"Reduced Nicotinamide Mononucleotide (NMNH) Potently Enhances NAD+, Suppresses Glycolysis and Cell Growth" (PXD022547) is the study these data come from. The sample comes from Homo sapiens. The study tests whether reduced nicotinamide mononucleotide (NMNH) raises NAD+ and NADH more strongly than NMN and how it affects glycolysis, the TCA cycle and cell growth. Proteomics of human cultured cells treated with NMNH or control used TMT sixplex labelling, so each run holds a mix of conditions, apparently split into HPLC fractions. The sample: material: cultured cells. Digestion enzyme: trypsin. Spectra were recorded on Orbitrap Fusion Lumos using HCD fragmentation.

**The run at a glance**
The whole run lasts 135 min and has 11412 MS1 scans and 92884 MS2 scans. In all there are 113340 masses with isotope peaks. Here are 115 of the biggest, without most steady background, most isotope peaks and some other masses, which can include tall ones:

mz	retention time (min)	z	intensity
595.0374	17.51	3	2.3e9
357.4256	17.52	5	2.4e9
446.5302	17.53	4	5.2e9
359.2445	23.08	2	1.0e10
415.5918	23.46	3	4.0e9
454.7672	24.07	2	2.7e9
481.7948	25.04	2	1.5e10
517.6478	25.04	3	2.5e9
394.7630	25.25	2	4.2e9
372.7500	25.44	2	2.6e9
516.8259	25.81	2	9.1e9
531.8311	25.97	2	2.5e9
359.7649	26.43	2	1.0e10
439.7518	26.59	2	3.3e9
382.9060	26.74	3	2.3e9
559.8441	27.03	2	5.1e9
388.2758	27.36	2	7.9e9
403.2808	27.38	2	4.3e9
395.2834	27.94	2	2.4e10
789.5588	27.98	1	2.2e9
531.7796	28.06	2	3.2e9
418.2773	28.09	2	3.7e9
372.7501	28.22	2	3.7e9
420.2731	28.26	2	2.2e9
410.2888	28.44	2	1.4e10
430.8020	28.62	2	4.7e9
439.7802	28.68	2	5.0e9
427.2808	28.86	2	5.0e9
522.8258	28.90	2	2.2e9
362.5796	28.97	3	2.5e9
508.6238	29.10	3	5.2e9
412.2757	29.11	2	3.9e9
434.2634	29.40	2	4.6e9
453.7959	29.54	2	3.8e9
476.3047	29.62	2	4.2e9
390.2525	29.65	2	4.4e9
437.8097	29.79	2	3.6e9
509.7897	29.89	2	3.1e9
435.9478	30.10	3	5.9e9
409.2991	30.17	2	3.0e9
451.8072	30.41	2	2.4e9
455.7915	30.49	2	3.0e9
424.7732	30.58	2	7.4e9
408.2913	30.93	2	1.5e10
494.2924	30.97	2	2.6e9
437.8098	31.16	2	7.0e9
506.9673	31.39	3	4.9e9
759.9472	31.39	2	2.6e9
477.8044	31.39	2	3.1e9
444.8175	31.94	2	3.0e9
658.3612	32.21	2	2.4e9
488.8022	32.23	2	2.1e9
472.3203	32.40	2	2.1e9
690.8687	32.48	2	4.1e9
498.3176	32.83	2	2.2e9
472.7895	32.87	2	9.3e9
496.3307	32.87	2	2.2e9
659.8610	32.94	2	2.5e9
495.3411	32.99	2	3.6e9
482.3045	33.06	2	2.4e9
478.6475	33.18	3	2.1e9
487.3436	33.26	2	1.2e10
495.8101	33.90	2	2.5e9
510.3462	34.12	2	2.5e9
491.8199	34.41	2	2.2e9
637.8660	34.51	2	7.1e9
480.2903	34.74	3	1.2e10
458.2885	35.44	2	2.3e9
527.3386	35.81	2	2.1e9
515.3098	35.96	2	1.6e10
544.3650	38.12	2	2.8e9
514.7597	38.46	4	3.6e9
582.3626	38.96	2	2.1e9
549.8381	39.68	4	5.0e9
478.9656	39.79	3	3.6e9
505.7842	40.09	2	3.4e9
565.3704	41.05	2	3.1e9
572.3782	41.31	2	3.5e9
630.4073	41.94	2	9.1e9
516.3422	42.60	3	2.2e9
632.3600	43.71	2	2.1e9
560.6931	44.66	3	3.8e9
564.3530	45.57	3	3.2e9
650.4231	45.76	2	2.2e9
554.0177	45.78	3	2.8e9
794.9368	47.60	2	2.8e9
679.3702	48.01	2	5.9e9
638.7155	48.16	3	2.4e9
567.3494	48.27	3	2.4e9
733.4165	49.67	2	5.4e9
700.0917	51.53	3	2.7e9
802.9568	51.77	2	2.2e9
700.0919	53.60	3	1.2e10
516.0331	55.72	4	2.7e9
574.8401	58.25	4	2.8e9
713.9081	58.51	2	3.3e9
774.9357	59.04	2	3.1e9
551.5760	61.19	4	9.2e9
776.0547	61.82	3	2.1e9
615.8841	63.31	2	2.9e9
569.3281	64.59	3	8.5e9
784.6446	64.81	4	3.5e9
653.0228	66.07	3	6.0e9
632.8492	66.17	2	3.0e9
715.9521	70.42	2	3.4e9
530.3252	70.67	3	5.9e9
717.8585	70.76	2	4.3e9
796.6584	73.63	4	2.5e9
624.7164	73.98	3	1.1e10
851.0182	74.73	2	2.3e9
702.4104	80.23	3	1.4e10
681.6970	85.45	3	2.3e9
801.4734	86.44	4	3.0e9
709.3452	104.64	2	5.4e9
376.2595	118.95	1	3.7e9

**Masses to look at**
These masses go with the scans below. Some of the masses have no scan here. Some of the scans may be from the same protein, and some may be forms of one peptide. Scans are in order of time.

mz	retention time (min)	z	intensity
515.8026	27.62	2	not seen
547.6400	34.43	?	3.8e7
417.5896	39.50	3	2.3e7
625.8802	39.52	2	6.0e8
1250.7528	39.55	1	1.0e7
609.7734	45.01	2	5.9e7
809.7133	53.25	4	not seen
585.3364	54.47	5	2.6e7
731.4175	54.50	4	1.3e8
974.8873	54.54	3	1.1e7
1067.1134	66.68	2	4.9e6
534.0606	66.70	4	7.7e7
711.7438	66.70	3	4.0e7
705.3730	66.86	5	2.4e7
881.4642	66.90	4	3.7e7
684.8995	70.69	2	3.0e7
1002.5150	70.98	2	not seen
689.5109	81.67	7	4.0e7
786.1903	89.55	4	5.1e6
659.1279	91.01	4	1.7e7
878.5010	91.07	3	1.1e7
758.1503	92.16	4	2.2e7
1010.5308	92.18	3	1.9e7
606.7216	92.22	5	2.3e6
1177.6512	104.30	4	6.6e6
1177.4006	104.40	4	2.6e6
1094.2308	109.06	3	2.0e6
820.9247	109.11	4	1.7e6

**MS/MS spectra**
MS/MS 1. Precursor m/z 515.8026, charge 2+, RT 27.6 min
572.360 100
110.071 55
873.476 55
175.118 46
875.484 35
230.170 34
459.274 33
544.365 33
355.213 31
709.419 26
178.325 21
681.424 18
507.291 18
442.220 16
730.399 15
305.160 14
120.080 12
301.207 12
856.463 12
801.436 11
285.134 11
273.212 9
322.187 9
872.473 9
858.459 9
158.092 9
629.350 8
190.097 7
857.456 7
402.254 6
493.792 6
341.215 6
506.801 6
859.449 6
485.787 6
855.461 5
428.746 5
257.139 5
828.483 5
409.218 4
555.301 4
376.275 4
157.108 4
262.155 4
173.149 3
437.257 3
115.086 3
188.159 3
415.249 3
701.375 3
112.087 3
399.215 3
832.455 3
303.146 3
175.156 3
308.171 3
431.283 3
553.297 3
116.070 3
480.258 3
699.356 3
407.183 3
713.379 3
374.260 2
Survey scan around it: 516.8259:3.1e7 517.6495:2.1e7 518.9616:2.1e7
Peptide matches: {"(tmt)-ATGLHFR": "very high"}
Explained peaks: Imm-H at 110.071; Imm-R-NH3 at 112.087; Imm-F at 120.080; y1-H2O+ at 157.108; y1-NH3+ at 158.092; y1+ at 175.118; cleaved tag at 230.170; internal HF-CO at 257.139; a1+ at 273.212; internal HF at 285.134; b1+ at 301.207; y2-NH3+ at 305.160; internal GLH at 308.171; y2+ at 322.187; b5++ at 355.213; a2+ at 374.260; b2+ at 402.254; internal TGLH at 409.218; b6++ at 428.746; a3+ at 431.283; y3-NH3+ at 442.220; b3+ at 459.274; p-H2O++ at 506.801; p-NH3++ at 507.291; a4+ at 544.365; y4-NH3+ at 555.301; b4+ at 572.360; y5+ at 629.350; a5+ at 681.424; b5+ at 709.419; y6-NH3+ at 713.379; y6+ at 730.399

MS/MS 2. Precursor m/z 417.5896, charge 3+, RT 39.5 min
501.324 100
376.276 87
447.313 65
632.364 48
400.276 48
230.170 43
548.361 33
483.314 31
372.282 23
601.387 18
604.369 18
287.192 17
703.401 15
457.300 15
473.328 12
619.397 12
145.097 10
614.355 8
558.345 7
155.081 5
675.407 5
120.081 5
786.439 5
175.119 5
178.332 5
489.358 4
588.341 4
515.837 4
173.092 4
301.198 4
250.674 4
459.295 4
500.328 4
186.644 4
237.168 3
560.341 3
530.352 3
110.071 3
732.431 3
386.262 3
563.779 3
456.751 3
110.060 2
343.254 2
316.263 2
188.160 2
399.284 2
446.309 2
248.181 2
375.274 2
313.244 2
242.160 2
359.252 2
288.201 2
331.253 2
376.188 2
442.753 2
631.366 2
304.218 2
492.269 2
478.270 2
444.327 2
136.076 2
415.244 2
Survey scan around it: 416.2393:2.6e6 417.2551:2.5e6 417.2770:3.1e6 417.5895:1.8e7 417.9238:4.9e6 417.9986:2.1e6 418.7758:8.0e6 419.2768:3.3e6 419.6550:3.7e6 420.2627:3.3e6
Peptide matches: {"(tmt)-GITMATAK(tmt)": "very high"}
Explained peaks: internal AT-CO at 145.097; internal AT-H2O at 155.081; internal AT at 173.092; cleaved tag at 230.170; b1+ at 287.192; y4-H2O++ at 301.198; y1-NH3+ at 359.252; a2+ at 372.282; y1+ at 376.276; b2+ at 400.276; y2+ at 447.313; a3+ at 473.328; b3-H2O+ at 483.314; b3+ at 501.324; y3-H2O+ at 530.352; y3+ at 548.361; y4-H2O+ at 601.387; a4+ at 604.369; b4-H2O+ at 614.355; y4+ at 619.397; b4+ at 632.364; a5+ at 675.407; b5+ at 703.401; y5-H2O+ at 732.431; b6-H2O+ at 786.439

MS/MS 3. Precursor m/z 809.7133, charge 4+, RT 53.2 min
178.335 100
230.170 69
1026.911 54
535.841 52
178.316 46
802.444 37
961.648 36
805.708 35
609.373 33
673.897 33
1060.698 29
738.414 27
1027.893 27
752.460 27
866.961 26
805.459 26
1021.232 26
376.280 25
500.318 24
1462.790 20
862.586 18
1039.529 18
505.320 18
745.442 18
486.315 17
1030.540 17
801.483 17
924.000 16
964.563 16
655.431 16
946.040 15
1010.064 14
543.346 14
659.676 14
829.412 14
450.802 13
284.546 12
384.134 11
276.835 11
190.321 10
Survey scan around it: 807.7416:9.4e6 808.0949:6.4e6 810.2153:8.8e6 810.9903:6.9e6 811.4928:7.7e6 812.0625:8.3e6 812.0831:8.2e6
Peptide matches: {"(tmt)-AAQK(tmt)AAAFEEQENETVVVK(tmt)EK(tmt)": "very high"}
Explained peaks: cleaved tag at 230.170; y1+ at 376.280; b6++ at 500.318; y2+ at 505.320; b7++ at 535.841; b8++ at 609.373; b9++ at 673.897; b10++ at 738.414; y9++ at 752.460; b11++ at 802.444; p-NH3++++ at 805.459; p-NH3++++ 13C at 805.708; y3+ at 862.586; b12++ at 866.961; b13++ at 924.000; y4+ at 961.648; y13++ at 1010.064; b15-NH3++ at 1030.540; y5+ at 1060.698

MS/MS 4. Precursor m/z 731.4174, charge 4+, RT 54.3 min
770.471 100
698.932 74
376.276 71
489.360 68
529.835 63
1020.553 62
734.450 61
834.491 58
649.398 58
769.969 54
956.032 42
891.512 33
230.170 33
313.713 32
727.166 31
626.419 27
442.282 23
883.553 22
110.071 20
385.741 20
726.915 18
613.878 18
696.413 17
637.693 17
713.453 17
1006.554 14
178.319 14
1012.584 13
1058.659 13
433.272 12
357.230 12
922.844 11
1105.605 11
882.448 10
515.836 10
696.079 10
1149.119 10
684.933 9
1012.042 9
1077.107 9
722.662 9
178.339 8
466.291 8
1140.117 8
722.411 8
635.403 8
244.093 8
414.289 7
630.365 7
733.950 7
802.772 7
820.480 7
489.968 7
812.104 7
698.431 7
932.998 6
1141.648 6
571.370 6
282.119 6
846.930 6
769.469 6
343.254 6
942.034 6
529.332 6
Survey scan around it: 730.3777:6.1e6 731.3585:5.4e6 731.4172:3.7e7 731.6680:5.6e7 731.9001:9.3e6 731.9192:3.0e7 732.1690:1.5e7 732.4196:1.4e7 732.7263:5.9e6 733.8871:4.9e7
Peptide matches: {"(tmt)-LASEAK(tmt)PAAVAAENEEIGSHIK(tmt)": "very high"}
Explained peaks: Imm-H at 110.071; cleaved tag at 230.170; internal EN at 244.093; internal GSH at 282.119; y3++ at 313.713; b1+ at 343.254; y4++ at 357.230; y1+ at 376.276; y5++ at 385.741; b2+ at 414.289; y6-H2O++ at 433.272; y6++ at 442.282; y2+ at 489.360; b6++ at 529.835; b8++ at 613.878; y3+ at 626.419; b4+ at 630.365; b9++ at 649.398; b10++ at 698.932; y4+ at 713.453; p-H2O++++ at 726.915; p-NH3++++ at 727.166; b11++ at 734.450; b12++ at 769.969; y5+ at 770.471; b20+++ at 812.104; b13++ at 834.491; y6+ at 883.553; b14++ at 891.512; y16++ at 932.998; b15++ at 956.032; b16-NH3++ at 1012.042; b16++ at 1020.553; b6+ at 1058.659; b18++ at 1105.605; b19-H2O++ at 1140.117; y8+ at 1141.648; b19++ at 1149.119

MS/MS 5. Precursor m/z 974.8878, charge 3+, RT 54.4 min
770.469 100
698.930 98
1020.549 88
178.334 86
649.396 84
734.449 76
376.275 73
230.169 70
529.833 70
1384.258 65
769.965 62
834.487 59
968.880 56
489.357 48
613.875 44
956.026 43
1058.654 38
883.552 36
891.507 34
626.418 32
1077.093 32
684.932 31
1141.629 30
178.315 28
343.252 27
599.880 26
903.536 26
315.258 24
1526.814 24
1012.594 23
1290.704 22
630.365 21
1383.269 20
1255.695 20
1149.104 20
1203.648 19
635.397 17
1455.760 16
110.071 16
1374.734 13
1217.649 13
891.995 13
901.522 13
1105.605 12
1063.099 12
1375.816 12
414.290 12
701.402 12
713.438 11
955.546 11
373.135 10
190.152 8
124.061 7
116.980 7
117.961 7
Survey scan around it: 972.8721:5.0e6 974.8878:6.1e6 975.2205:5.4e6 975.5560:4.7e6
Same neutral mass as scan 4, in a different charge state and at about the same time. The peaks in common include that scan's b16++, b18++, y1+, y2+, y3+, y5+, y6+ and y8+.
Peptide matches: {"(tmt)-LASEAK(tmt)PAAVAAENEEIGSHIK(tmt)": "very high"}
Explained peaks: Imm-H at 110.071; cleaved tag at 230.169; a1+ at 315.258; b1+ at 343.252; internal ENE at 373.135; y1+ at 376.275; b2+ at 414.290; y2+ at 489.357; b6++ at 529.833; b8++ at 613.875; y3+ at 626.418; b4+ at 630.365; b9++ at 649.396; b10++ at 698.930; b5+ at 701.402; b11++ at 734.449; b12++ at 769.965; y5+ at 770.469; b13++ at 834.487; y6+ at 883.552; b14++ at 891.507; b15++ at 956.026; p-H2O+++ at 968.880; y7+ at 1012.594; b16++ at 1020.549; b6+ at 1058.654; b17++ at 1077.093; b18++ at 1105.605; y8+ at 1141.629; b20++ at 1217.649; y21++ at 1290.704; y11+ at 1455.760

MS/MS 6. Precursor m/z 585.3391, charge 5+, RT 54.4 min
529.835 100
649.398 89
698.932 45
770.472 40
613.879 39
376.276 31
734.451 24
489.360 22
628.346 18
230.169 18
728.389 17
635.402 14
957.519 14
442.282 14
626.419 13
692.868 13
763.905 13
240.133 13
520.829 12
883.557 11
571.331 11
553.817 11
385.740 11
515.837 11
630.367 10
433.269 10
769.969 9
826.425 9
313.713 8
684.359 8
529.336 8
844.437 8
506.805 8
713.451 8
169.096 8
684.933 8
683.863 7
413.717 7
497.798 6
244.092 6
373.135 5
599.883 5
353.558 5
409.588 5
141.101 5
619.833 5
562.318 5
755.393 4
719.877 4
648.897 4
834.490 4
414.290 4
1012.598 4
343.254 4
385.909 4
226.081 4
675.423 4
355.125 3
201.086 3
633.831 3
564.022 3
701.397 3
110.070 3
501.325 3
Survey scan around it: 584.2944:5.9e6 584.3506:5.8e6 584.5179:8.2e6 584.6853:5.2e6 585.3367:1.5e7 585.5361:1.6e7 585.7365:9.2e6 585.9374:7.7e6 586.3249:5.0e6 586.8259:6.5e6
The same neutral mass as scan 5, at another charge and at about the same time. Recurring here: that scan's b12++, b13++, y1+, y2+, y3+, y5+, y6+ and y7+.
Peptide matches: {"(tmt)-LASEAK(tmt)PAAVAAENEEIGSHIK(tmt)": "high"}
Explained peaks: Imm-H at 110.070; internal PA-CO at 141.101; internal PA at 169.096; internal EA at 201.086; internal EN-H2O at 226.081; cleaved tag at 230.169; internal PAA at 240.133; internal EN at 244.092; y3++ at 313.713; b1+ at 343.254; internal ENE-H2O at 355.125; internal ENE at 373.135; y1+ at 376.276; y5++ at 385.740; b2+ at 414.290; y6++ at 442.282; y2+ at 489.360; y7-H2O++ at 497.798; b3+ at 501.325; y7++ at 506.805; b6-H2O++ at 520.829; b6++ at 529.835; y8-H2O++ at 562.318; y8++ at 571.331; b8++ at 613.879; y9-NH3++ at 619.833; y3+ at 626.419; y9++ at 628.346; b4+ at 630.367; b9++ at 649.398; y10-H2O++ at 683.863; y10-NH3++ at 684.359; y10++ at 692.868; b10++ at 698.932; b5+ at 701.397; y4+ at 713.451; y11-NH3++ at 719.877; y11++ at 728.389; b11++ at 734.451; y12-NH3++ at 755.393; y12++ at 763.905; b12++ at 769.969; y5+ at 770.472; b13++ at 834.490; y6+ at 883.557; y7+ at 1012.598

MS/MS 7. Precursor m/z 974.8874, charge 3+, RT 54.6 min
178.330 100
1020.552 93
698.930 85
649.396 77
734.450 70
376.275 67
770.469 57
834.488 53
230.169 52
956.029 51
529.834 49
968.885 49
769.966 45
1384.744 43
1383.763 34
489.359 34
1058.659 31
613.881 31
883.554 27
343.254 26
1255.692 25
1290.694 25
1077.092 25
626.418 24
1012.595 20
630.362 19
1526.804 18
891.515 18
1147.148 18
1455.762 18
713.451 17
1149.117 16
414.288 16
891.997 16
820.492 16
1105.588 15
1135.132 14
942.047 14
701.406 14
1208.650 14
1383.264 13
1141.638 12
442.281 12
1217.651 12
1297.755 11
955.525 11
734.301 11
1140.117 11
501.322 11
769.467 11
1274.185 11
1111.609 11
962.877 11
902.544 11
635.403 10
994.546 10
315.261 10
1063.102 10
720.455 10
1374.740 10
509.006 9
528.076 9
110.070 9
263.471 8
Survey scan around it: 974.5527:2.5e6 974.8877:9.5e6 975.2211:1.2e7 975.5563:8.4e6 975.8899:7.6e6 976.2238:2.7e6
The same neutral mass as scan 4, in a different charge state and at about the same time. The peaks in common include scan 4's y1+, y2+, y3+, y4+, y5+, y6+, y6++ and y8+.
Peptide matches: {"(tmt)-LASEAK(tmt)PAAVAAENEEIGSHIK(tmt)": "very high"}
Explained peaks: Imm-H at 110.070; cleaved tag at 230.169; a1+ at 315.261; b1+ at 343.254; y1+ at 376.275; b2+ at 414.288; y6++ at 442.281; y2+ at 489.359; b3+ at 501.322; b6++ at 529.834; b8++ at 613.881; y3+ at 626.418; b4+ at 630.362; b9++ at 649.396; b10++ at 698.930; b5+ at 701.406; y4+ at 713.451; b11++ at 734.450; b12++ at 769.966; y5+ at 770.469; b13++ at 834.488; y6+ at 883.554; b14++ at 891.515; b15++ at 956.029; p-H2O+++ at 968.885; y7+ at 1012.595; b16++ at 1020.552; b6+ at 1058.659; b17++ at 1077.092; b19-H2O++ at 1140.117; y8+ at 1141.638; y18++ at 1147.148; b19++ at 1149.117; b20-H2O++ at 1208.650; b20++ at 1217.651; y9+ at 1255.692; b21++ at 1274.185; y21++ at 1290.694; y11+ at 1455.762; y12+ at 1526.804

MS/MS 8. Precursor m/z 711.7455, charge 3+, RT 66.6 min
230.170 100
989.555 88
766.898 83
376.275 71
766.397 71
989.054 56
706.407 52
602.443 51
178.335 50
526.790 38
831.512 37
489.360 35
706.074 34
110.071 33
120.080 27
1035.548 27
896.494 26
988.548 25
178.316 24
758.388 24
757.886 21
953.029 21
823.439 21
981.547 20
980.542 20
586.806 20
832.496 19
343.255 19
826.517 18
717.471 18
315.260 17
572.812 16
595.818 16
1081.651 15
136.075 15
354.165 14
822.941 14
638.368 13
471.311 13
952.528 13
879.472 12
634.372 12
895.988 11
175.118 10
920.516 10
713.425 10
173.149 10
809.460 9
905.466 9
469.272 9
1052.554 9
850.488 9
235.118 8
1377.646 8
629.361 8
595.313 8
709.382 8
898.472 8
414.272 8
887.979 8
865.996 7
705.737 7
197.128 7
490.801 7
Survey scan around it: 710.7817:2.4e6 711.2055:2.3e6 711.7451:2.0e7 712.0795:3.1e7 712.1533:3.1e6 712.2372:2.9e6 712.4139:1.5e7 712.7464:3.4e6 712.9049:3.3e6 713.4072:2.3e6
Peptide matches: {"(tmt)-LQYFRDHINDIIK(tmt)": "very high"}
Explained peaks: Imm-H at 110.071; Imm-F at 120.080; Imm-Y at 136.075; cleaved tag at 230.170; a1+ at 315.260; b1+ at 343.255; y1+ at 376.275; b5++ at 469.272; b2+ at 471.311; y2+ at 489.360; b6++ at 526.790; b7-NH3++ at 586.806; b7++ at 595.313; y3+ at 602.443; b3+ at 634.372; p-H2O+++ at 705.737; p-NH3+++ at 706.074; p-NH3+++ 13C at 706.407; y4+ at 717.471; b10-NH3++ at 757.886; b10-NH3++ 13C at 758.388; b10++ at 766.397; b10++ 13C at 766.898; b11++ at 822.941; y11-NH3++ at 823.439; y5+ at 831.512; b12++ at 879.472; y12++ at 895.988; b5-NH3+ at 920.516; b6-NH3+ at 1035.548; b6+ at 1052.554; y7+ at 1081.651

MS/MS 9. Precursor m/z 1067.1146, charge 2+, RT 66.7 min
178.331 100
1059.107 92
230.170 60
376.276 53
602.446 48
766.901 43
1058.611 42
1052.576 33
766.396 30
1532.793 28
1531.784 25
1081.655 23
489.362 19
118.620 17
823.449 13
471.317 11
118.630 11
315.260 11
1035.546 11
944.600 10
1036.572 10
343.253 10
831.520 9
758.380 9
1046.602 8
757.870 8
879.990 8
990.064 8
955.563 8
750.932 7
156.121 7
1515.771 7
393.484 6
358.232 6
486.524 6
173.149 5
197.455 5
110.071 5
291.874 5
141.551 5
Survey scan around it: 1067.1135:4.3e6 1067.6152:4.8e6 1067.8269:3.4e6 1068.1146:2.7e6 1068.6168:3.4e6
The same neutral mass as scan 8, in a different charge state and at about the same time. The peaks in common include that scan's b2+, b6+, b10++, y1+, y2+, y3+, y5+ and y7+.
Peptide matches: {"(tmt)-LQYFRDHINDIIK(tmt)": "very high"}
Explained peaks: Imm-H at 110.071; cleaved tag at 230.170; a1+ at 315.260; b1+ at 343.253; y1+ at 376.276; b2+ at 471.317; y2+ at 489.362; y3+ at 602.446; b10-NH3++ at 757.870; b10++ at 766.396; b10++ 13C at 766.901; y11-NH3++ at 823.449; y5+ at 831.520; y6+ at 944.600; b6-NH3+ at 1035.546; b6+ at 1052.576; p-NH3++ at 1058.611; p-NH3++ 13C at 1059.107; y7+ at 1081.655; b10+ at 1531.784; b10+ 13C at 1532.793

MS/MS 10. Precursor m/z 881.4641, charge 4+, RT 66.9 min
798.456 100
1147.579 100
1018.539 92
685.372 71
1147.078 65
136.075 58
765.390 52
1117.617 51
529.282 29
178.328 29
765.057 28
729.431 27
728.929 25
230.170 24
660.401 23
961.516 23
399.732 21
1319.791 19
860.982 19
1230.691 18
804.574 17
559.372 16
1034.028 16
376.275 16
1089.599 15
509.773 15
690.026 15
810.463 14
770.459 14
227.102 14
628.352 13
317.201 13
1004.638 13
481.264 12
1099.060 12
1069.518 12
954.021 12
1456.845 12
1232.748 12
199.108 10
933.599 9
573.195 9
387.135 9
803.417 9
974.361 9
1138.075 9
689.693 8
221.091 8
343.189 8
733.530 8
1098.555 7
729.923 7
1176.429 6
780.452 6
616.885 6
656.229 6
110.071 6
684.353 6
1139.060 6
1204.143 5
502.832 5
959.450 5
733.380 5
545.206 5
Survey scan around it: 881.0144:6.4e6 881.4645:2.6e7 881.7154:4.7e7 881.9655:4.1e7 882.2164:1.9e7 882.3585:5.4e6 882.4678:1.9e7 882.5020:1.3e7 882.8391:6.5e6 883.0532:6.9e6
Peptide matches: {"(tmt)-SPDVGLYGVIPEC(cam)GETYHSDLAEAK(tmt)K(tmt)": "very high"}
Explained peaks: Imm-H at 110.071; Imm-Y at 136.075; internal PE-CO at 199.108; internal YG at 221.091; internal PE at 227.102; cleaved tag at 230.170; b1+ at 317.201; y1+ at 376.275; internal PEC(cam) at 387.135; y5++ at 502.832; b3+ at 529.282; y6++ at 559.372; internal PEC(cam)GE at 573.195; y7++ at 616.885; b4+ at 628.352; y8++ at 660.401; b5+ at 685.372; y14+++ at 689.693; y14+++ 13C at 690.026; y9++ at 728.929; y9++ 13C at 729.431; y2+ at 733.530; y16+++ at 765.057; y16+++ 13C at 765.390; a6+ at 770.459; b6-H2O+ at 780.452; b6+ at 798.456; y3+ at 804.574; y10++ at 810.463; y11++ at 860.982; y4+ at 933.599; y13++ at 954.021; b7+ at 961.516; y5+ at 1004.638; b8+ at 1018.539; y14++ at 1034.028; y15++ at 1098.555; y15++ 13C at 1099.060; b9+ at 1117.617; y16-H2O++ at 1138.075; y16++ at 1147.078; y16++ 13C at 1147.579; b10+ at 1230.691; y7+ at 1232.748; y8+ at 1319.791; y9+ at 1456.845

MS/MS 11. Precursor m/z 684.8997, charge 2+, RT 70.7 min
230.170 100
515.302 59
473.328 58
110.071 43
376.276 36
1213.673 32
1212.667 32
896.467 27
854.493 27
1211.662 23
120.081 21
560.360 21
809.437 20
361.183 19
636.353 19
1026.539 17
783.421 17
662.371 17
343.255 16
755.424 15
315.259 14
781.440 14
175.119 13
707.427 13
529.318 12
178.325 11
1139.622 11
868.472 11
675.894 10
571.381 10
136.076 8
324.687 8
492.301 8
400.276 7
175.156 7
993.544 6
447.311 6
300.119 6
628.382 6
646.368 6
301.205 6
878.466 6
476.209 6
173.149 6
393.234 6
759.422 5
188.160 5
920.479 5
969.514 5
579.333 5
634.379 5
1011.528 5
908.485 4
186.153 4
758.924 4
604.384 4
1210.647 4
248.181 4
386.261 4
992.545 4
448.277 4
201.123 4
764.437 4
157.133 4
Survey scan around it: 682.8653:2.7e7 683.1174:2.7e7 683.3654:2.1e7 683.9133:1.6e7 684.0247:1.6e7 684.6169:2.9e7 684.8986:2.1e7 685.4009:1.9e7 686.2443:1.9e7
Peptide matches: {"(tmt)-LGN(deam)FFSPK(tmt)": "very high"}
Explained peaks: Imm-F at 120.081; cleaved tag at 230.170; a1+ at 315.259; b1+ at 343.255; y1+ at 376.276; b2+ at 400.276; y2+ at 473.328; b3+ at 515.302; y3+ at 560.360; a4+ at 634.379; b4+ at 662.371; p-H2O++ at 675.894; y4+ at 707.427; a5+ at 781.440; b5+ at 809.437; y5+ at 854.493; a6+ at 868.472; b6-H2O+ at 878.466; b6+ at 896.467; y6+ at 969.514; y7+ at 1026.539

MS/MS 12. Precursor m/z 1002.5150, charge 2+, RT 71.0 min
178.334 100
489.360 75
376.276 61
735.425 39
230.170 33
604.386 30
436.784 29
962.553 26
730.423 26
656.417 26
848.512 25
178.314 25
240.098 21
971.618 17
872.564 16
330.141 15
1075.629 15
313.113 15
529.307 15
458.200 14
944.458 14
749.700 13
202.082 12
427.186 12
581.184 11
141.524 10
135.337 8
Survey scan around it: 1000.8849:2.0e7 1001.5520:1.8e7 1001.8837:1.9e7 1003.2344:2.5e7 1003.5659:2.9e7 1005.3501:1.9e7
Peptide matches: {"SNQQLENDLNLMDIK(tmt)": "very high"}
Explained peaks: b2+ at 202.082; cleaved tag at 230.170; b3-NH3+ at 313.113; b3+ at 330.141; y1+ at 376.276; b4+ at 458.200; y2+ at 489.360; y3+ at 604.386; y4+ at 735.425; y5+ at 848.512; y6+ at 962.553; y7+ at 1075.629

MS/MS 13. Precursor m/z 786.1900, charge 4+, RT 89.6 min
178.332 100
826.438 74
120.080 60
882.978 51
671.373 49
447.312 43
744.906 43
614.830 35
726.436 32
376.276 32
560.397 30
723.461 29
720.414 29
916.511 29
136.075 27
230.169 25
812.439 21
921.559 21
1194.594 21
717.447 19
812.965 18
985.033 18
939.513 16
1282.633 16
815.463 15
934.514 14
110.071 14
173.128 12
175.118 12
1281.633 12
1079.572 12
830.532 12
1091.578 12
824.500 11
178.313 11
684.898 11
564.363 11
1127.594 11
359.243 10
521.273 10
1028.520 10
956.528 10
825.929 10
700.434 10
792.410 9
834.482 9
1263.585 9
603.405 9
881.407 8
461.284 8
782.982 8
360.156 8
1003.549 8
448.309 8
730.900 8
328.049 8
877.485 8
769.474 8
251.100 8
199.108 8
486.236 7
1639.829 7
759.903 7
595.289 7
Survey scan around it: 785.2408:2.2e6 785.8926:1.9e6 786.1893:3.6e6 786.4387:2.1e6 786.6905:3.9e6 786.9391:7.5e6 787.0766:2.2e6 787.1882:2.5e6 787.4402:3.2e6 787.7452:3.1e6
Peptide matches: {"EK(tmt)LEAYQHLFYLLQTNPTYLAK(tmt)": "very high"}
Explained peaks: Imm-H at 110.071; Imm-F at 120.080; Imm-Y at 136.075; internal PT at 199.108; cleaved tag at 230.169; y1+ at 376.276; y2+ at 447.312; y6++ at 461.284; y3+ at 560.397; b8++ at 614.830; b9++ at 671.373; y4+ at 723.461; b10++ at 744.906; y5+ at 824.500; b11++ at 826.438; b12++ at 882.978; y6+ at 921.559; b13++ at 939.513; b14++ at 1003.549

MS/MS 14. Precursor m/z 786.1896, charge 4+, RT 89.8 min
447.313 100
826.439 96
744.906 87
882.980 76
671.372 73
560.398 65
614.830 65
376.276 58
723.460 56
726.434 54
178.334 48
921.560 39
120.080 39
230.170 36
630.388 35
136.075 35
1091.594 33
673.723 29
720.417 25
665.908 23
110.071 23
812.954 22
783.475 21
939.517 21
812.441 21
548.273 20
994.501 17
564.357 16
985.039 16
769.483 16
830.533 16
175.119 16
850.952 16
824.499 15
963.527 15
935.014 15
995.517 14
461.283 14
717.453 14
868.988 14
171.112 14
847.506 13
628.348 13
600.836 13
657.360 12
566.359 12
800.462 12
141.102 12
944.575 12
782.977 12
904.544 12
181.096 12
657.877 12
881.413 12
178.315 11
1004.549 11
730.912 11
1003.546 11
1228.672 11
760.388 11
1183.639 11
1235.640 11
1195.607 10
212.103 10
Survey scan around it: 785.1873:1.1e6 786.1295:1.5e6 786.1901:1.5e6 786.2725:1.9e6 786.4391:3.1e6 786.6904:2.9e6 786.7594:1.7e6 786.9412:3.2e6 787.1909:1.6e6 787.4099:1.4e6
Same precursor as scan 13 and at about the same time. The peaks in common include scan 13's b13++, b14++, y1+, y2+, y3+, y4+, y6+ and y6++.
Peptide matches: {"EK(tmt)LEAYQHLFYLLQTNPTYLAK(tmt)": "very high"}
Explained peaks: Imm-H at 110.071; Imm-F at 120.080; Imm-Y at 136.075; internal NP at 212.103; cleaved tag at 230.170; y1+ at 376.276; y2+ at 447.313; y6++ at 461.283; y3+ at 560.398; b8++ at 614.830; b9++ at 671.372; y4+ at 723.460; b10++ at 744.906; b11++ at 826.439; b12++ at 882.980; y6+ at 921.560; b13++ at 939.517; b6+ at 963.527; b14++ at 1003.546; b7+ at 1091.594

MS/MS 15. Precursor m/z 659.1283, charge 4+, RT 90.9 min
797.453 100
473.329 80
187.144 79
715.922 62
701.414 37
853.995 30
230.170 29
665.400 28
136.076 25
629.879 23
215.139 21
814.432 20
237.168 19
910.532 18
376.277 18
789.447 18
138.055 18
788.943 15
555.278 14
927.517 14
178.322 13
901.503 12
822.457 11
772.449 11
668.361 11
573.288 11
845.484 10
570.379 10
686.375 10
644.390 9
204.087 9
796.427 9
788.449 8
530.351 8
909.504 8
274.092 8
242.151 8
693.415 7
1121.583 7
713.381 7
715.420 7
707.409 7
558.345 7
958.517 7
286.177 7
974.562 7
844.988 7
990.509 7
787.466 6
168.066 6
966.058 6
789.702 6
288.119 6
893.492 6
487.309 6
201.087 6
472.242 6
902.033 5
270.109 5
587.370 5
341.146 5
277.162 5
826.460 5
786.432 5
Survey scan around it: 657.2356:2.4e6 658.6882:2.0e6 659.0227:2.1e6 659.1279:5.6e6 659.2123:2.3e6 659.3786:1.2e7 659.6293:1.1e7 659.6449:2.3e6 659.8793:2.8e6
Peptide matches: {"TLAESALQLLYTAK(tmt)EAGGNPK(tmt)": "very high"}
Explained peaks: Imm-Y at 136.076; a2+ at 187.144; internal AE at 201.087; b2+ at 215.139; cleaved tag at 230.170; y2++ at 237.168; internal LQ at 242.151; internal AES-H2O at 270.109; b3+ at 286.177; internal AES at 288.119; y1+ at 376.277; y2+ at 473.329; internal K(tmt)E at 487.309; internal TAK(tmt) at 530.351; b6-H2O+ at 555.278; internal AK(tmt)E at 558.345; b6+ at 573.288; y3+ at 587.370; y8++ at 629.879; y4+ at 644.390; y9++ at 665.400; b7-H2O+ at 668.361; b7+ at 686.375; internal YTAK(tmt) at 693.415; y5+ at 701.414; y10-NH3++ at 707.409; y10++ at 715.922; y6+ at 772.449; a8+ at 786.432; y11-H2O++ at 788.449; y11-NH3++ at 788.943; y11-NH3++ 13C at 789.447; b8-H2O+ at 796.427; y11++ at 797.453; b8+ at 814.432; y12-H2O++ at 844.988; y12-NH3++ at 845.484; y12++ at 853.995; y7+ at 901.503; y13-NH3++ at 902.033; b9-H2O+ at 909.504; y13++ at 910.532; b9+ at 927.517; y14-NH3++ at 966.058; y14++ at 974.562

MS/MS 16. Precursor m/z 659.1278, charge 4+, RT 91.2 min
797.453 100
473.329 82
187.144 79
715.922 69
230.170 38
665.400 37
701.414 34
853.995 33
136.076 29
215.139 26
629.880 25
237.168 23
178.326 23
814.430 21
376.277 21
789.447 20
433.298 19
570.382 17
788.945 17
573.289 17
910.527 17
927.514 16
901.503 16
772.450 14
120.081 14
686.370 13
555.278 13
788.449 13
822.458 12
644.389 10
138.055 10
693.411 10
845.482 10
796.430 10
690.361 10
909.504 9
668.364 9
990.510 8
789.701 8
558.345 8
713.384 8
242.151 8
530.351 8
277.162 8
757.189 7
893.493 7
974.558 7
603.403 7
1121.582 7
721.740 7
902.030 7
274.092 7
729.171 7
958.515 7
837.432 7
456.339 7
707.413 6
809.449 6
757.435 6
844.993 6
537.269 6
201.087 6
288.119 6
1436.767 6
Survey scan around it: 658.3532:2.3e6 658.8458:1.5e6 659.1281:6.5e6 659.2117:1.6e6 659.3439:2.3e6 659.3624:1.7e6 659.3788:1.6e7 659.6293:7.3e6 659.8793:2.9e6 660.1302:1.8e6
Same precursor as scan 15 and at about the same time. Shared peaks include that scan's y6+, y7+, y8++, y9++, y10++, y11++, y12++ and y14++.
Peptide matches: {"TLAESALQLLYTAK(tmt)EAGGNPK(tmt)": "very high"}
Explained peaks: Imm-Y at 136.076; a2+ at 187.144; internal AE at 201.087; b2+ at 215.139; cleaved tag at 230.170; y2++ at 237.168; internal LQ at 242.151; internal AES at 288.119; y1+ at 376.277; y2+ at 473.329; internal TAK(tmt) at 530.351; b6-H2O+ at 555.278; internal AK(tmt)E at 558.345; b6+ at 573.289; y8++ at 629.880; y4+ at 644.389; y9++ at 665.400; b7-H2O+ at 668.364; b7+ at 686.370; internal YTAK(tmt) at 693.411; y5+ at 701.414; y10-NH3++ at 707.413; y10++ at 715.922; y6+ at 772.450; y11-H2O++ at 788.449; y11-NH3++ at 788.945; y11-NH3++ 13C at 789.447; y11++ at 797.453; b8+ at 814.430; y12-H2O++ at 844.993; y12-NH3++ at 845.482; y12++ at 853.995; y7+ at 901.503; y13-NH3++ at 902.030; b9-H2O+ at 909.504; b9+ at 927.514; y14++ at 974.558

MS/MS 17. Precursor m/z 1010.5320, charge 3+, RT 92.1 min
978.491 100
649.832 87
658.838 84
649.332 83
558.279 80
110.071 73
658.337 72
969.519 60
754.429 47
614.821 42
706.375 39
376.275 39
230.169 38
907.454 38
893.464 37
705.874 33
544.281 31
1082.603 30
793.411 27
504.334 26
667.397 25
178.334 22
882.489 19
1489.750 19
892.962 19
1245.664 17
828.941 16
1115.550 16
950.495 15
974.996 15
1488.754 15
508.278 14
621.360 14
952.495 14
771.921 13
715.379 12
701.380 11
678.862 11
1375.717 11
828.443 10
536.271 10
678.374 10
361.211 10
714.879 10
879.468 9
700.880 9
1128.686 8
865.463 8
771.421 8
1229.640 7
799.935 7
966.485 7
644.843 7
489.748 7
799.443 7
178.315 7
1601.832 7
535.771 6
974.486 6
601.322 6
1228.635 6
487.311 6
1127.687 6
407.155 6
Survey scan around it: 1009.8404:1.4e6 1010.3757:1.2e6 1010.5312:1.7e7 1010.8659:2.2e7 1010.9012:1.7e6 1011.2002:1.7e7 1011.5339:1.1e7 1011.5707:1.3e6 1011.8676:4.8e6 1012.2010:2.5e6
Peptide matches: {"(tmt)-MFLGDNAHLSIINEYLSQSYQK(tmt)": "very high"}
Explained peaks: Imm-H at 110.071; cleaved tag at 230.169; b1+ at 361.211; y1+ at 376.275; internal NEY at 407.155; y2-NH3+ at 487.311; y2+ at 504.334; b2+ at 508.278; b8++ at 558.279; b9++ at 614.821; b3+ at 621.360; b10-H2O++ at 649.332; b10-H2O++ 13C at 649.832; b10++ at 658.337; b10++ 13C at 658.838; y3+ at 667.397; b11-H2O++ at 705.874; b11-H2O++ 13C at 706.375; b11++ at 714.879; b11++ 13C at 715.379; y4+ at 754.429; b12++ at 771.421; b12++ 13C at 771.921; b5+ at 793.411; b13++ at 828.443; b13++ 13C at 828.941; y5-NH3+ at 865.463; y5+ at 882.489; b14++ at 892.962; b14++ 13C at 893.464; b6+ at 907.454; a7+ at 950.495; y6-NH3+ at 952.495; y6+ at 969.519; b15++ at 974.486; b7+ at 978.491; y7+ at 1082.603; b8+ at 1115.550; b9+ at 1228.635; b9+ 13C at 1229.640; y8+ at 1245.664; y10+ at 1488.754; y10+ 13C at 1489.750; y11+ at 1601.832

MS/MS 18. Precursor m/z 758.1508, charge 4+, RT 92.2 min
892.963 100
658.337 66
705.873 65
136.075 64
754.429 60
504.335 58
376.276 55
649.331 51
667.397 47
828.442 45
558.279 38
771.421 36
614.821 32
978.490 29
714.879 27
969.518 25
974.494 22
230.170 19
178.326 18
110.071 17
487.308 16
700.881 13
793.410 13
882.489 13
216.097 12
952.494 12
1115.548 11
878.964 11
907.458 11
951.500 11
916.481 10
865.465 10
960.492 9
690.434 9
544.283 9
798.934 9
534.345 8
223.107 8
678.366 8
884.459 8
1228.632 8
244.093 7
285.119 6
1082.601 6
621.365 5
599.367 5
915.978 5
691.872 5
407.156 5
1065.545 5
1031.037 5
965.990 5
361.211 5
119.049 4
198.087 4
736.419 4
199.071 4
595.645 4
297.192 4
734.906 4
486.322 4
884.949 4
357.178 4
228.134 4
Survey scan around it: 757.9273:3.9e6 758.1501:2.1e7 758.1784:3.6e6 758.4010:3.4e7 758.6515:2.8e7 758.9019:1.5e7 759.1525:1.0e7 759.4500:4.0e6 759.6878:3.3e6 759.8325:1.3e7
Same neutral mass as scan 17, in a different charge state and at about the same time. Recurring here: scan 17's b15++, y1+, y2+, y3+, y4+, y5+, y6+ and y7+.
Peptide matches: {"(tmt)-MFLGDNAHLSIINEYLSQSYQK(tmt)": "very high"}
Explained peaks: Imm-H at 110.071; Imm-Y at 136.075; internal SQ-H2O at 198.087; internal SQ at 216.097; internal IN at 228.134; cleaved tag at 230.170; internal NE at 244.093; internal INE at 357.178; b1+ at 361.211; y1+ at 376.276; internal NEY at 407.156; y2-H2O+ at 486.322; y2-NH3+ at 487.308; y2+ at 504.335; b8++ at 558.279; b9++ at 614.821; b3+ at 621.365; b10-H2O++ at 649.331; b10++ at 658.337; y3+ at 667.397; b11-H2O++ at 705.873; b11++ at 714.879; y4-H2O+ at 736.419; y4+ at 754.429; b12++ at 771.421; b5+ at 793.410; b13++ at 828.442; y5-NH3+ at 865.465; y5+ at 882.489; b14++ at 892.963; b6+ at 907.458; y6-H2O+ at 951.500; y6-NH3+ at 952.494; b15-NH3++ at 965.990; y6+ at 969.518; b15++ at 974.494; b7+ at 978.490; b16++ at 1031.037; b17-H2O++ at 1065.545; y7+ at 1082.601; b8+ at 1115.548; b9+ at 1228.632

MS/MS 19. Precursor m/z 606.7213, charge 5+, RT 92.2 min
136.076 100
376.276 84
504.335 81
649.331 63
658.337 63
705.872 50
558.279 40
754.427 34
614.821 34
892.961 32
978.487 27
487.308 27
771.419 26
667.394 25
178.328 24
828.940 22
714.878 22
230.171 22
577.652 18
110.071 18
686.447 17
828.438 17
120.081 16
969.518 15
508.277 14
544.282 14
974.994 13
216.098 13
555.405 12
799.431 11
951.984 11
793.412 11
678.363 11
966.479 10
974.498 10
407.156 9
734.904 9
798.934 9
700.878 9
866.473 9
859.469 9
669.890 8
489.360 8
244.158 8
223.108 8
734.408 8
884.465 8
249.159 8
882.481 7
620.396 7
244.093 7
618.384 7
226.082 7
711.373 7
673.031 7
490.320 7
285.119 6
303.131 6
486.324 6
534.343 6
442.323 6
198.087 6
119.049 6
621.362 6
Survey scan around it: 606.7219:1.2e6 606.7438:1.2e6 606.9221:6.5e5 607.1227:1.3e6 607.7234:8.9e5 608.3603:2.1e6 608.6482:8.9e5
Same neutral mass as scan 18, in a different charge state and at about the same time. The peaks in common include scan 18's b14++, b15++, y1+, y2+, y3+, y4+, y5+ and y6+.
Peptide matches: {"(tmt)-MFLGDNAHLSIINEYLSQSYQK(tmt)": "very high"}
Explained peaks: Imm-H at 110.071; Imm-F at 120.081; Imm-Y at 136.076; internal SQ-H2O at 198.087; internal SQ at 216.098; internal NE-H2O at 226.082; cleaved tag at 230.171; internal NE at 244.093; y2-NH3++ at 244.158; internal SQS-H2O at 285.119; internal SQS at 303.131; y1+ at 376.276; internal NEY at 407.156; y2-H2O+ at 486.324; y2-NH3+ at 487.308; y2+ at 504.335; b2+ at 508.277; b8++ at 558.279; b9++ at 614.821; b3+ at 621.362; b10-H2O++ at 649.331; b10++ at 658.337; y3+ at 667.394; b11-H2O++ at 705.872; b11++ at 714.878; y4+ at 754.427; b12++ at 771.419; b5+ at 793.412; b13++ at 828.438; b13++ 13C at 828.940; y5+ at 882.481; b14++ at 892.961; y6+ at 969.518; b15++ at 974.498; b15++ 13C at 974.994; b7+ at 978.487

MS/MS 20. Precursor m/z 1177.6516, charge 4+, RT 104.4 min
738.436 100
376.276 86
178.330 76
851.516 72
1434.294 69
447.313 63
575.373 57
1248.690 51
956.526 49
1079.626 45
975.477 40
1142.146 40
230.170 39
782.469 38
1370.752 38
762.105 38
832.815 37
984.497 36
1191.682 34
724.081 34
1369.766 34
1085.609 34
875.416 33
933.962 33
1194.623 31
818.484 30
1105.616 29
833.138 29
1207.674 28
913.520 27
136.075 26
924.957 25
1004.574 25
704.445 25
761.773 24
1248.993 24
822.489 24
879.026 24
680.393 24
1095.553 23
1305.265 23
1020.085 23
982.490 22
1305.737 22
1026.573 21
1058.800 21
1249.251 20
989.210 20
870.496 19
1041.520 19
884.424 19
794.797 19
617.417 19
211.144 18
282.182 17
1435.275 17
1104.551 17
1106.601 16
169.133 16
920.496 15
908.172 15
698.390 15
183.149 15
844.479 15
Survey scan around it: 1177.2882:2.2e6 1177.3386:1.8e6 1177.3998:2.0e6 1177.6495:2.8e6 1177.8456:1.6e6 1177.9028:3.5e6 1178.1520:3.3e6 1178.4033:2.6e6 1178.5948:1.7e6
Peptide matches: {"(tmt)-RIPADTFAALK(tmt)NPNAMLVNLEEPLASTYQDILYQAK(tmt) selected as M+1": "very high"}
Explained peaks: Imm-Y at 136.075; internal IP-CO at 183.149; internal IP at 211.144; cleaved tag at 230.170; internal IPA at 282.182; y1+ at 376.276; y2+ at 447.313; y3+ at 575.373; b15+++ at 680.393; b16+++ at 724.081; y4+ at 738.436; b17+++ at 761.773; b17+++ 13C at 762.105; b5+ at 782.469; b18+++ at 794.797; b19+++ at 832.815; y5+ at 851.516; b20+++ at 870.496; b12++ at 879.026; b21+++ at 913.520; y14++ at 920.496; b22+++ at 956.526; b15++ at 1020.085; b24+++ at 1026.573; y7+ at 1079.626; b16++ at 1085.609; b17++ at 1142.146; b18++ at 1191.682; y8+ at 1207.674; b19++ at 1248.690; b20++ at 1305.265; b21++ at 1369.766; y9+ at 1370.752; b22++ at 1434.294

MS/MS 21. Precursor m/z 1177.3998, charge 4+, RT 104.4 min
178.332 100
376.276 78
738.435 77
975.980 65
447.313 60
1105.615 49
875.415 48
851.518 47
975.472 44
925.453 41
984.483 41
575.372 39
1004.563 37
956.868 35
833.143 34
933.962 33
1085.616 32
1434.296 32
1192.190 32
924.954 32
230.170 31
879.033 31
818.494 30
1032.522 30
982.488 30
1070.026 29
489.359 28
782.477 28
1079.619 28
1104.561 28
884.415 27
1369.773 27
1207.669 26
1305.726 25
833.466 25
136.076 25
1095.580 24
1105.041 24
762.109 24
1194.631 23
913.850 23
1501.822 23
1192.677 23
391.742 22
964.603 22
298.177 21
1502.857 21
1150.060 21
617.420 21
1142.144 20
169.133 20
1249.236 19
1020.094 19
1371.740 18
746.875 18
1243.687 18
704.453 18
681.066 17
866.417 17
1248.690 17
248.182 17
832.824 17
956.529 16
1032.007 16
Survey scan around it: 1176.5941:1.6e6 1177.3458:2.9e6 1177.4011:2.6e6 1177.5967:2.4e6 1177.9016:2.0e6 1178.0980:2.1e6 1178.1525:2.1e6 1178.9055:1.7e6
Peptide matches: {"(tmt)-RIPADTFAALK(tmt)NPNAMLVNLEEPLASTYQDILYQAK(tmt)": "high"}
Explained peaks: Imm-Y at 136.076; cleaved tag at 230.170; y1+ at 376.276; b5++ at 391.742; y2+ at 447.313; y3+ at 575.372; y4+ at 738.435; b5+ at 782.477; y5+ at 851.518; b12++ at 879.033; b22+++ at 956.529; b22+++ 13C at 956.868; y6+ at 964.603; b15++ at 1020.094; b16++ at 1085.616; b21++ at 1369.773; b22++ at 1434.296

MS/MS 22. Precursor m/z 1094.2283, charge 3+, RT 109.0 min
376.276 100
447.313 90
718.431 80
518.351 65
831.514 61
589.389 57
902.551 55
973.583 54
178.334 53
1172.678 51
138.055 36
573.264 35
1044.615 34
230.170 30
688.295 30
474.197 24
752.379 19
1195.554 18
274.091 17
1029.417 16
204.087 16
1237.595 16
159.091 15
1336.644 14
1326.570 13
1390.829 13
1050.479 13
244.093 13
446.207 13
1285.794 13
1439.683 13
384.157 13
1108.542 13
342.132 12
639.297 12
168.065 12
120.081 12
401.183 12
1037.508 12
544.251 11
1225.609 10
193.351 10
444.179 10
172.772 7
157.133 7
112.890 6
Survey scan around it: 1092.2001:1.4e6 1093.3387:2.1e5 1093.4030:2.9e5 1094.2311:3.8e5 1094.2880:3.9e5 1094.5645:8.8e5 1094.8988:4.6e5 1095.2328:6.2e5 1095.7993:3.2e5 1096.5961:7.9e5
Peptide matches: {"GTEWVDPEDPTVIAENELLGAAAAIEAAAK(tmt)": "very high"}
Explained peaks: Imm-W at 159.091; cleaved tag at 230.170; internal EN at 244.093; internal DPE at 342.132; y1+ at 376.276; internal WVD at 401.183; y2+ at 447.313; b4+ at 474.197; y3+ at 518.351; b5+ at 573.264; y4+ at 589.389; internal PEDPTV at 639.297; b6+ at 688.295; y5+ at 718.431; y6+ at 831.514; y7+ at 902.551; y8+ at 973.583; b9+ at 1029.417; y9+ at 1044.615; y11+ at 1172.678; b12+ at 1326.570; b13+ at 1439.683

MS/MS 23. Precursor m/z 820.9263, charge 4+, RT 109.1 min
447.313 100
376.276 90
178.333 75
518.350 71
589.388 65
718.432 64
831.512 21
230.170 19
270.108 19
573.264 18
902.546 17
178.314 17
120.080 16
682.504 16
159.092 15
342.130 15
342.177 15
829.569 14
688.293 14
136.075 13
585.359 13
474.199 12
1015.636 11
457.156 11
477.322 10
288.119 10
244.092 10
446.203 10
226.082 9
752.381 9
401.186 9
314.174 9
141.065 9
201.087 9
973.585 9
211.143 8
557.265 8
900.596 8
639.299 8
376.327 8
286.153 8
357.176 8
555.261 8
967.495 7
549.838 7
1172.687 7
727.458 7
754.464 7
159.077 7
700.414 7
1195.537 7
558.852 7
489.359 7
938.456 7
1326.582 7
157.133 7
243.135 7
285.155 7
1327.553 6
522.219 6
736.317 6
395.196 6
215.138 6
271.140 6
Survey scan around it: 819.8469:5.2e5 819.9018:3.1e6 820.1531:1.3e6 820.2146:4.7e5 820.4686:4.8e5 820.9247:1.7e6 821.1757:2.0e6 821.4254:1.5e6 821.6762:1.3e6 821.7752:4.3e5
Same neutral mass as scan 22, at another charge and at about the same time. The peaks in common include that scan's y2+, y3+, y4+, y5+, y6+, y7+, y8+ and y11+.
Peptide matches: {"GTEWVDPEDPTVIAENELLGAAAAIEAAAK(tmt)": "very high"}
Explained peaks: b2-H2O+ at 141.065; b2+ at 159.077; Imm-W at 159.092; internal AE at 201.087; internal EL-CO at 215.138; internal EN-H2O at 226.082; cleaved tag at 230.170; internal EL at 243.135; internal EN at 244.092; b3-H2O+ at 270.108; internal GAAA at 271.140; internal AAAA at 285.155; internal WV at 286.153; b3+ at 288.119; internal IAE at 314.174; internal DPE at 342.130; internal NEL at 357.176; y1+ at 376.276; a4+ at 446.203; y2+ at 447.313; internal DPED at 457.156; b4+ at 474.199; y3+ at 518.350; b5-H2O+ at 555.261; b5+ at 573.264; y4+ at 589.388; internal PEDPTV at 639.299; b6+ at 688.293; y5-H2O+ at 700.414; y5+ at 718.432; y6+ at 831.512; y7+ at 902.546; y8+ at 973.585; y11+ at 1172.687; b12+ at 1326.582

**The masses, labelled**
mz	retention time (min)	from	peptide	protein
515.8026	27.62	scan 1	(tmt)-ATGLHFR	IQGAP1 (or a close relative)
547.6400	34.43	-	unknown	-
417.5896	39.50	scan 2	(tmt)-GITMATAK(tmt)	TLN1 (or a close relative)
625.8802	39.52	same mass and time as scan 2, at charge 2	(tmt)-GITMATAK(tmt)	TLN1 (or a close relative)
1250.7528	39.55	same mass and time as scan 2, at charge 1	(tmt)-GITMATAK(tmt)	TLN1 (or a close relative)
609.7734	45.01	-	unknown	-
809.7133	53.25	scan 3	(tmt)-AAQK(tmt)AAAFEEQENETVVVK(tmt)EK(tmt)	TLN1
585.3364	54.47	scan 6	(tmt)-LASEAK(tmt)PAAVAAENEEIGSHIK(tmt)	TLN1
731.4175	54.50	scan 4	(tmt)-LASEAK(tmt)PAAVAAENEEIGSHIK(tmt)	TLN1
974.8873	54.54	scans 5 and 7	(tmt)-LASEAK(tmt)PAAVAAENEEIGSHIK(tmt)	TLN1
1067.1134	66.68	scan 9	(tmt)-LQYFRDHINDIIK(tmt)	IQGAP1
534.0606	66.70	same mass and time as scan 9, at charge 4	(tmt)-LQYFRDHINDIIK(tmt)	IQGAP1
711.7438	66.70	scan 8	(tmt)-LQYFRDHINDIIK(tmt)	IQGAP1
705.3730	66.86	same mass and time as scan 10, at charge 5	(tmt)-SPDVGLYGVIPEC(cam)GETYHSDLAEAK(tmt)K(tmt)	IQGAP1
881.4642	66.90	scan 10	(tmt)-SPDVGLYGVIPEC(cam)GETYHSDLAEAK(tmt)K(tmt)	IQGAP1
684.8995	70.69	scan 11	(tmt)-LGN(deam)FFSPK(tmt)	IQGAP1
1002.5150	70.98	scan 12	SNQQLENDLNLMDIK(tmt)	IQGAP1
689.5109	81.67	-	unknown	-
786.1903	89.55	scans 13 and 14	EK(tmt)LEAYQHLFYLLQTNPTYLAK(tmt)	IQGAP1
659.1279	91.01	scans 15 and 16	TLAESALQLLYTAK(tmt)EAGGNPK(tmt)	TLN1
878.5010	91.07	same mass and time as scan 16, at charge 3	TLAESALQLLYTAK(tmt)EAGGNPK(tmt)	TLN1
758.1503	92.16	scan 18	(tmt)-MFLGDNAHLSIINEYLSQSYQK(tmt)	IQGAP1
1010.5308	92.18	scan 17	(tmt)-MFLGDNAHLSIINEYLSQSYQK(tmt)	IQGAP1
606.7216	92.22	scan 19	(tmt)-MFLGDNAHLSIINEYLSQSYQK(tmt)	IQGAP1
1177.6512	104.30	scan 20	(tmt)-RIPADTFAALK(tmt)NPNAMLVNLEEPLASTYQDILYQAK(tmt) selected as M+1	IQGAP1
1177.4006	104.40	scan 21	(tmt)-RIPADTFAALK(tmt)NPNAMLVNLEEPLASTYQDILYQAK(tmt)	IQGAP1
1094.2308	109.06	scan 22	GTEWVDPEDPTVIAENELLGAAAAIEAAAK(tmt)	TLN1
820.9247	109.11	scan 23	GTEWVDPEDPTVIAENELLGAAAAIEAAAK(tmt)	TLN1

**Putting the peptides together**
- Scans 1, 8, 9, 10, 11, 12, 13, 14, 17, 18, 19, 20 and 21: 8 peptides of Ras GTPase-activating-like protein IQGAP1 (IQGAP1, P46940). These scans cover residues 81-88, 105-111, 231-266, 648-673, 829-841, 902-916, 967-988 and 1240-1261 of its 1657 residues. 1 of the peptides could also come from a close relative.
- Scans 2, 3, 4, 5, 6, 7, 15, 16, 22 and 23: 5 peptides of Talin-1 (TLN1, Q9Y490). These scans cover residues 1767-1787, 1896-1917, 2181-2188, 2292-2321 and 2473-2493 of its 2541 residues. 1 of the peptides could also come from a close relative.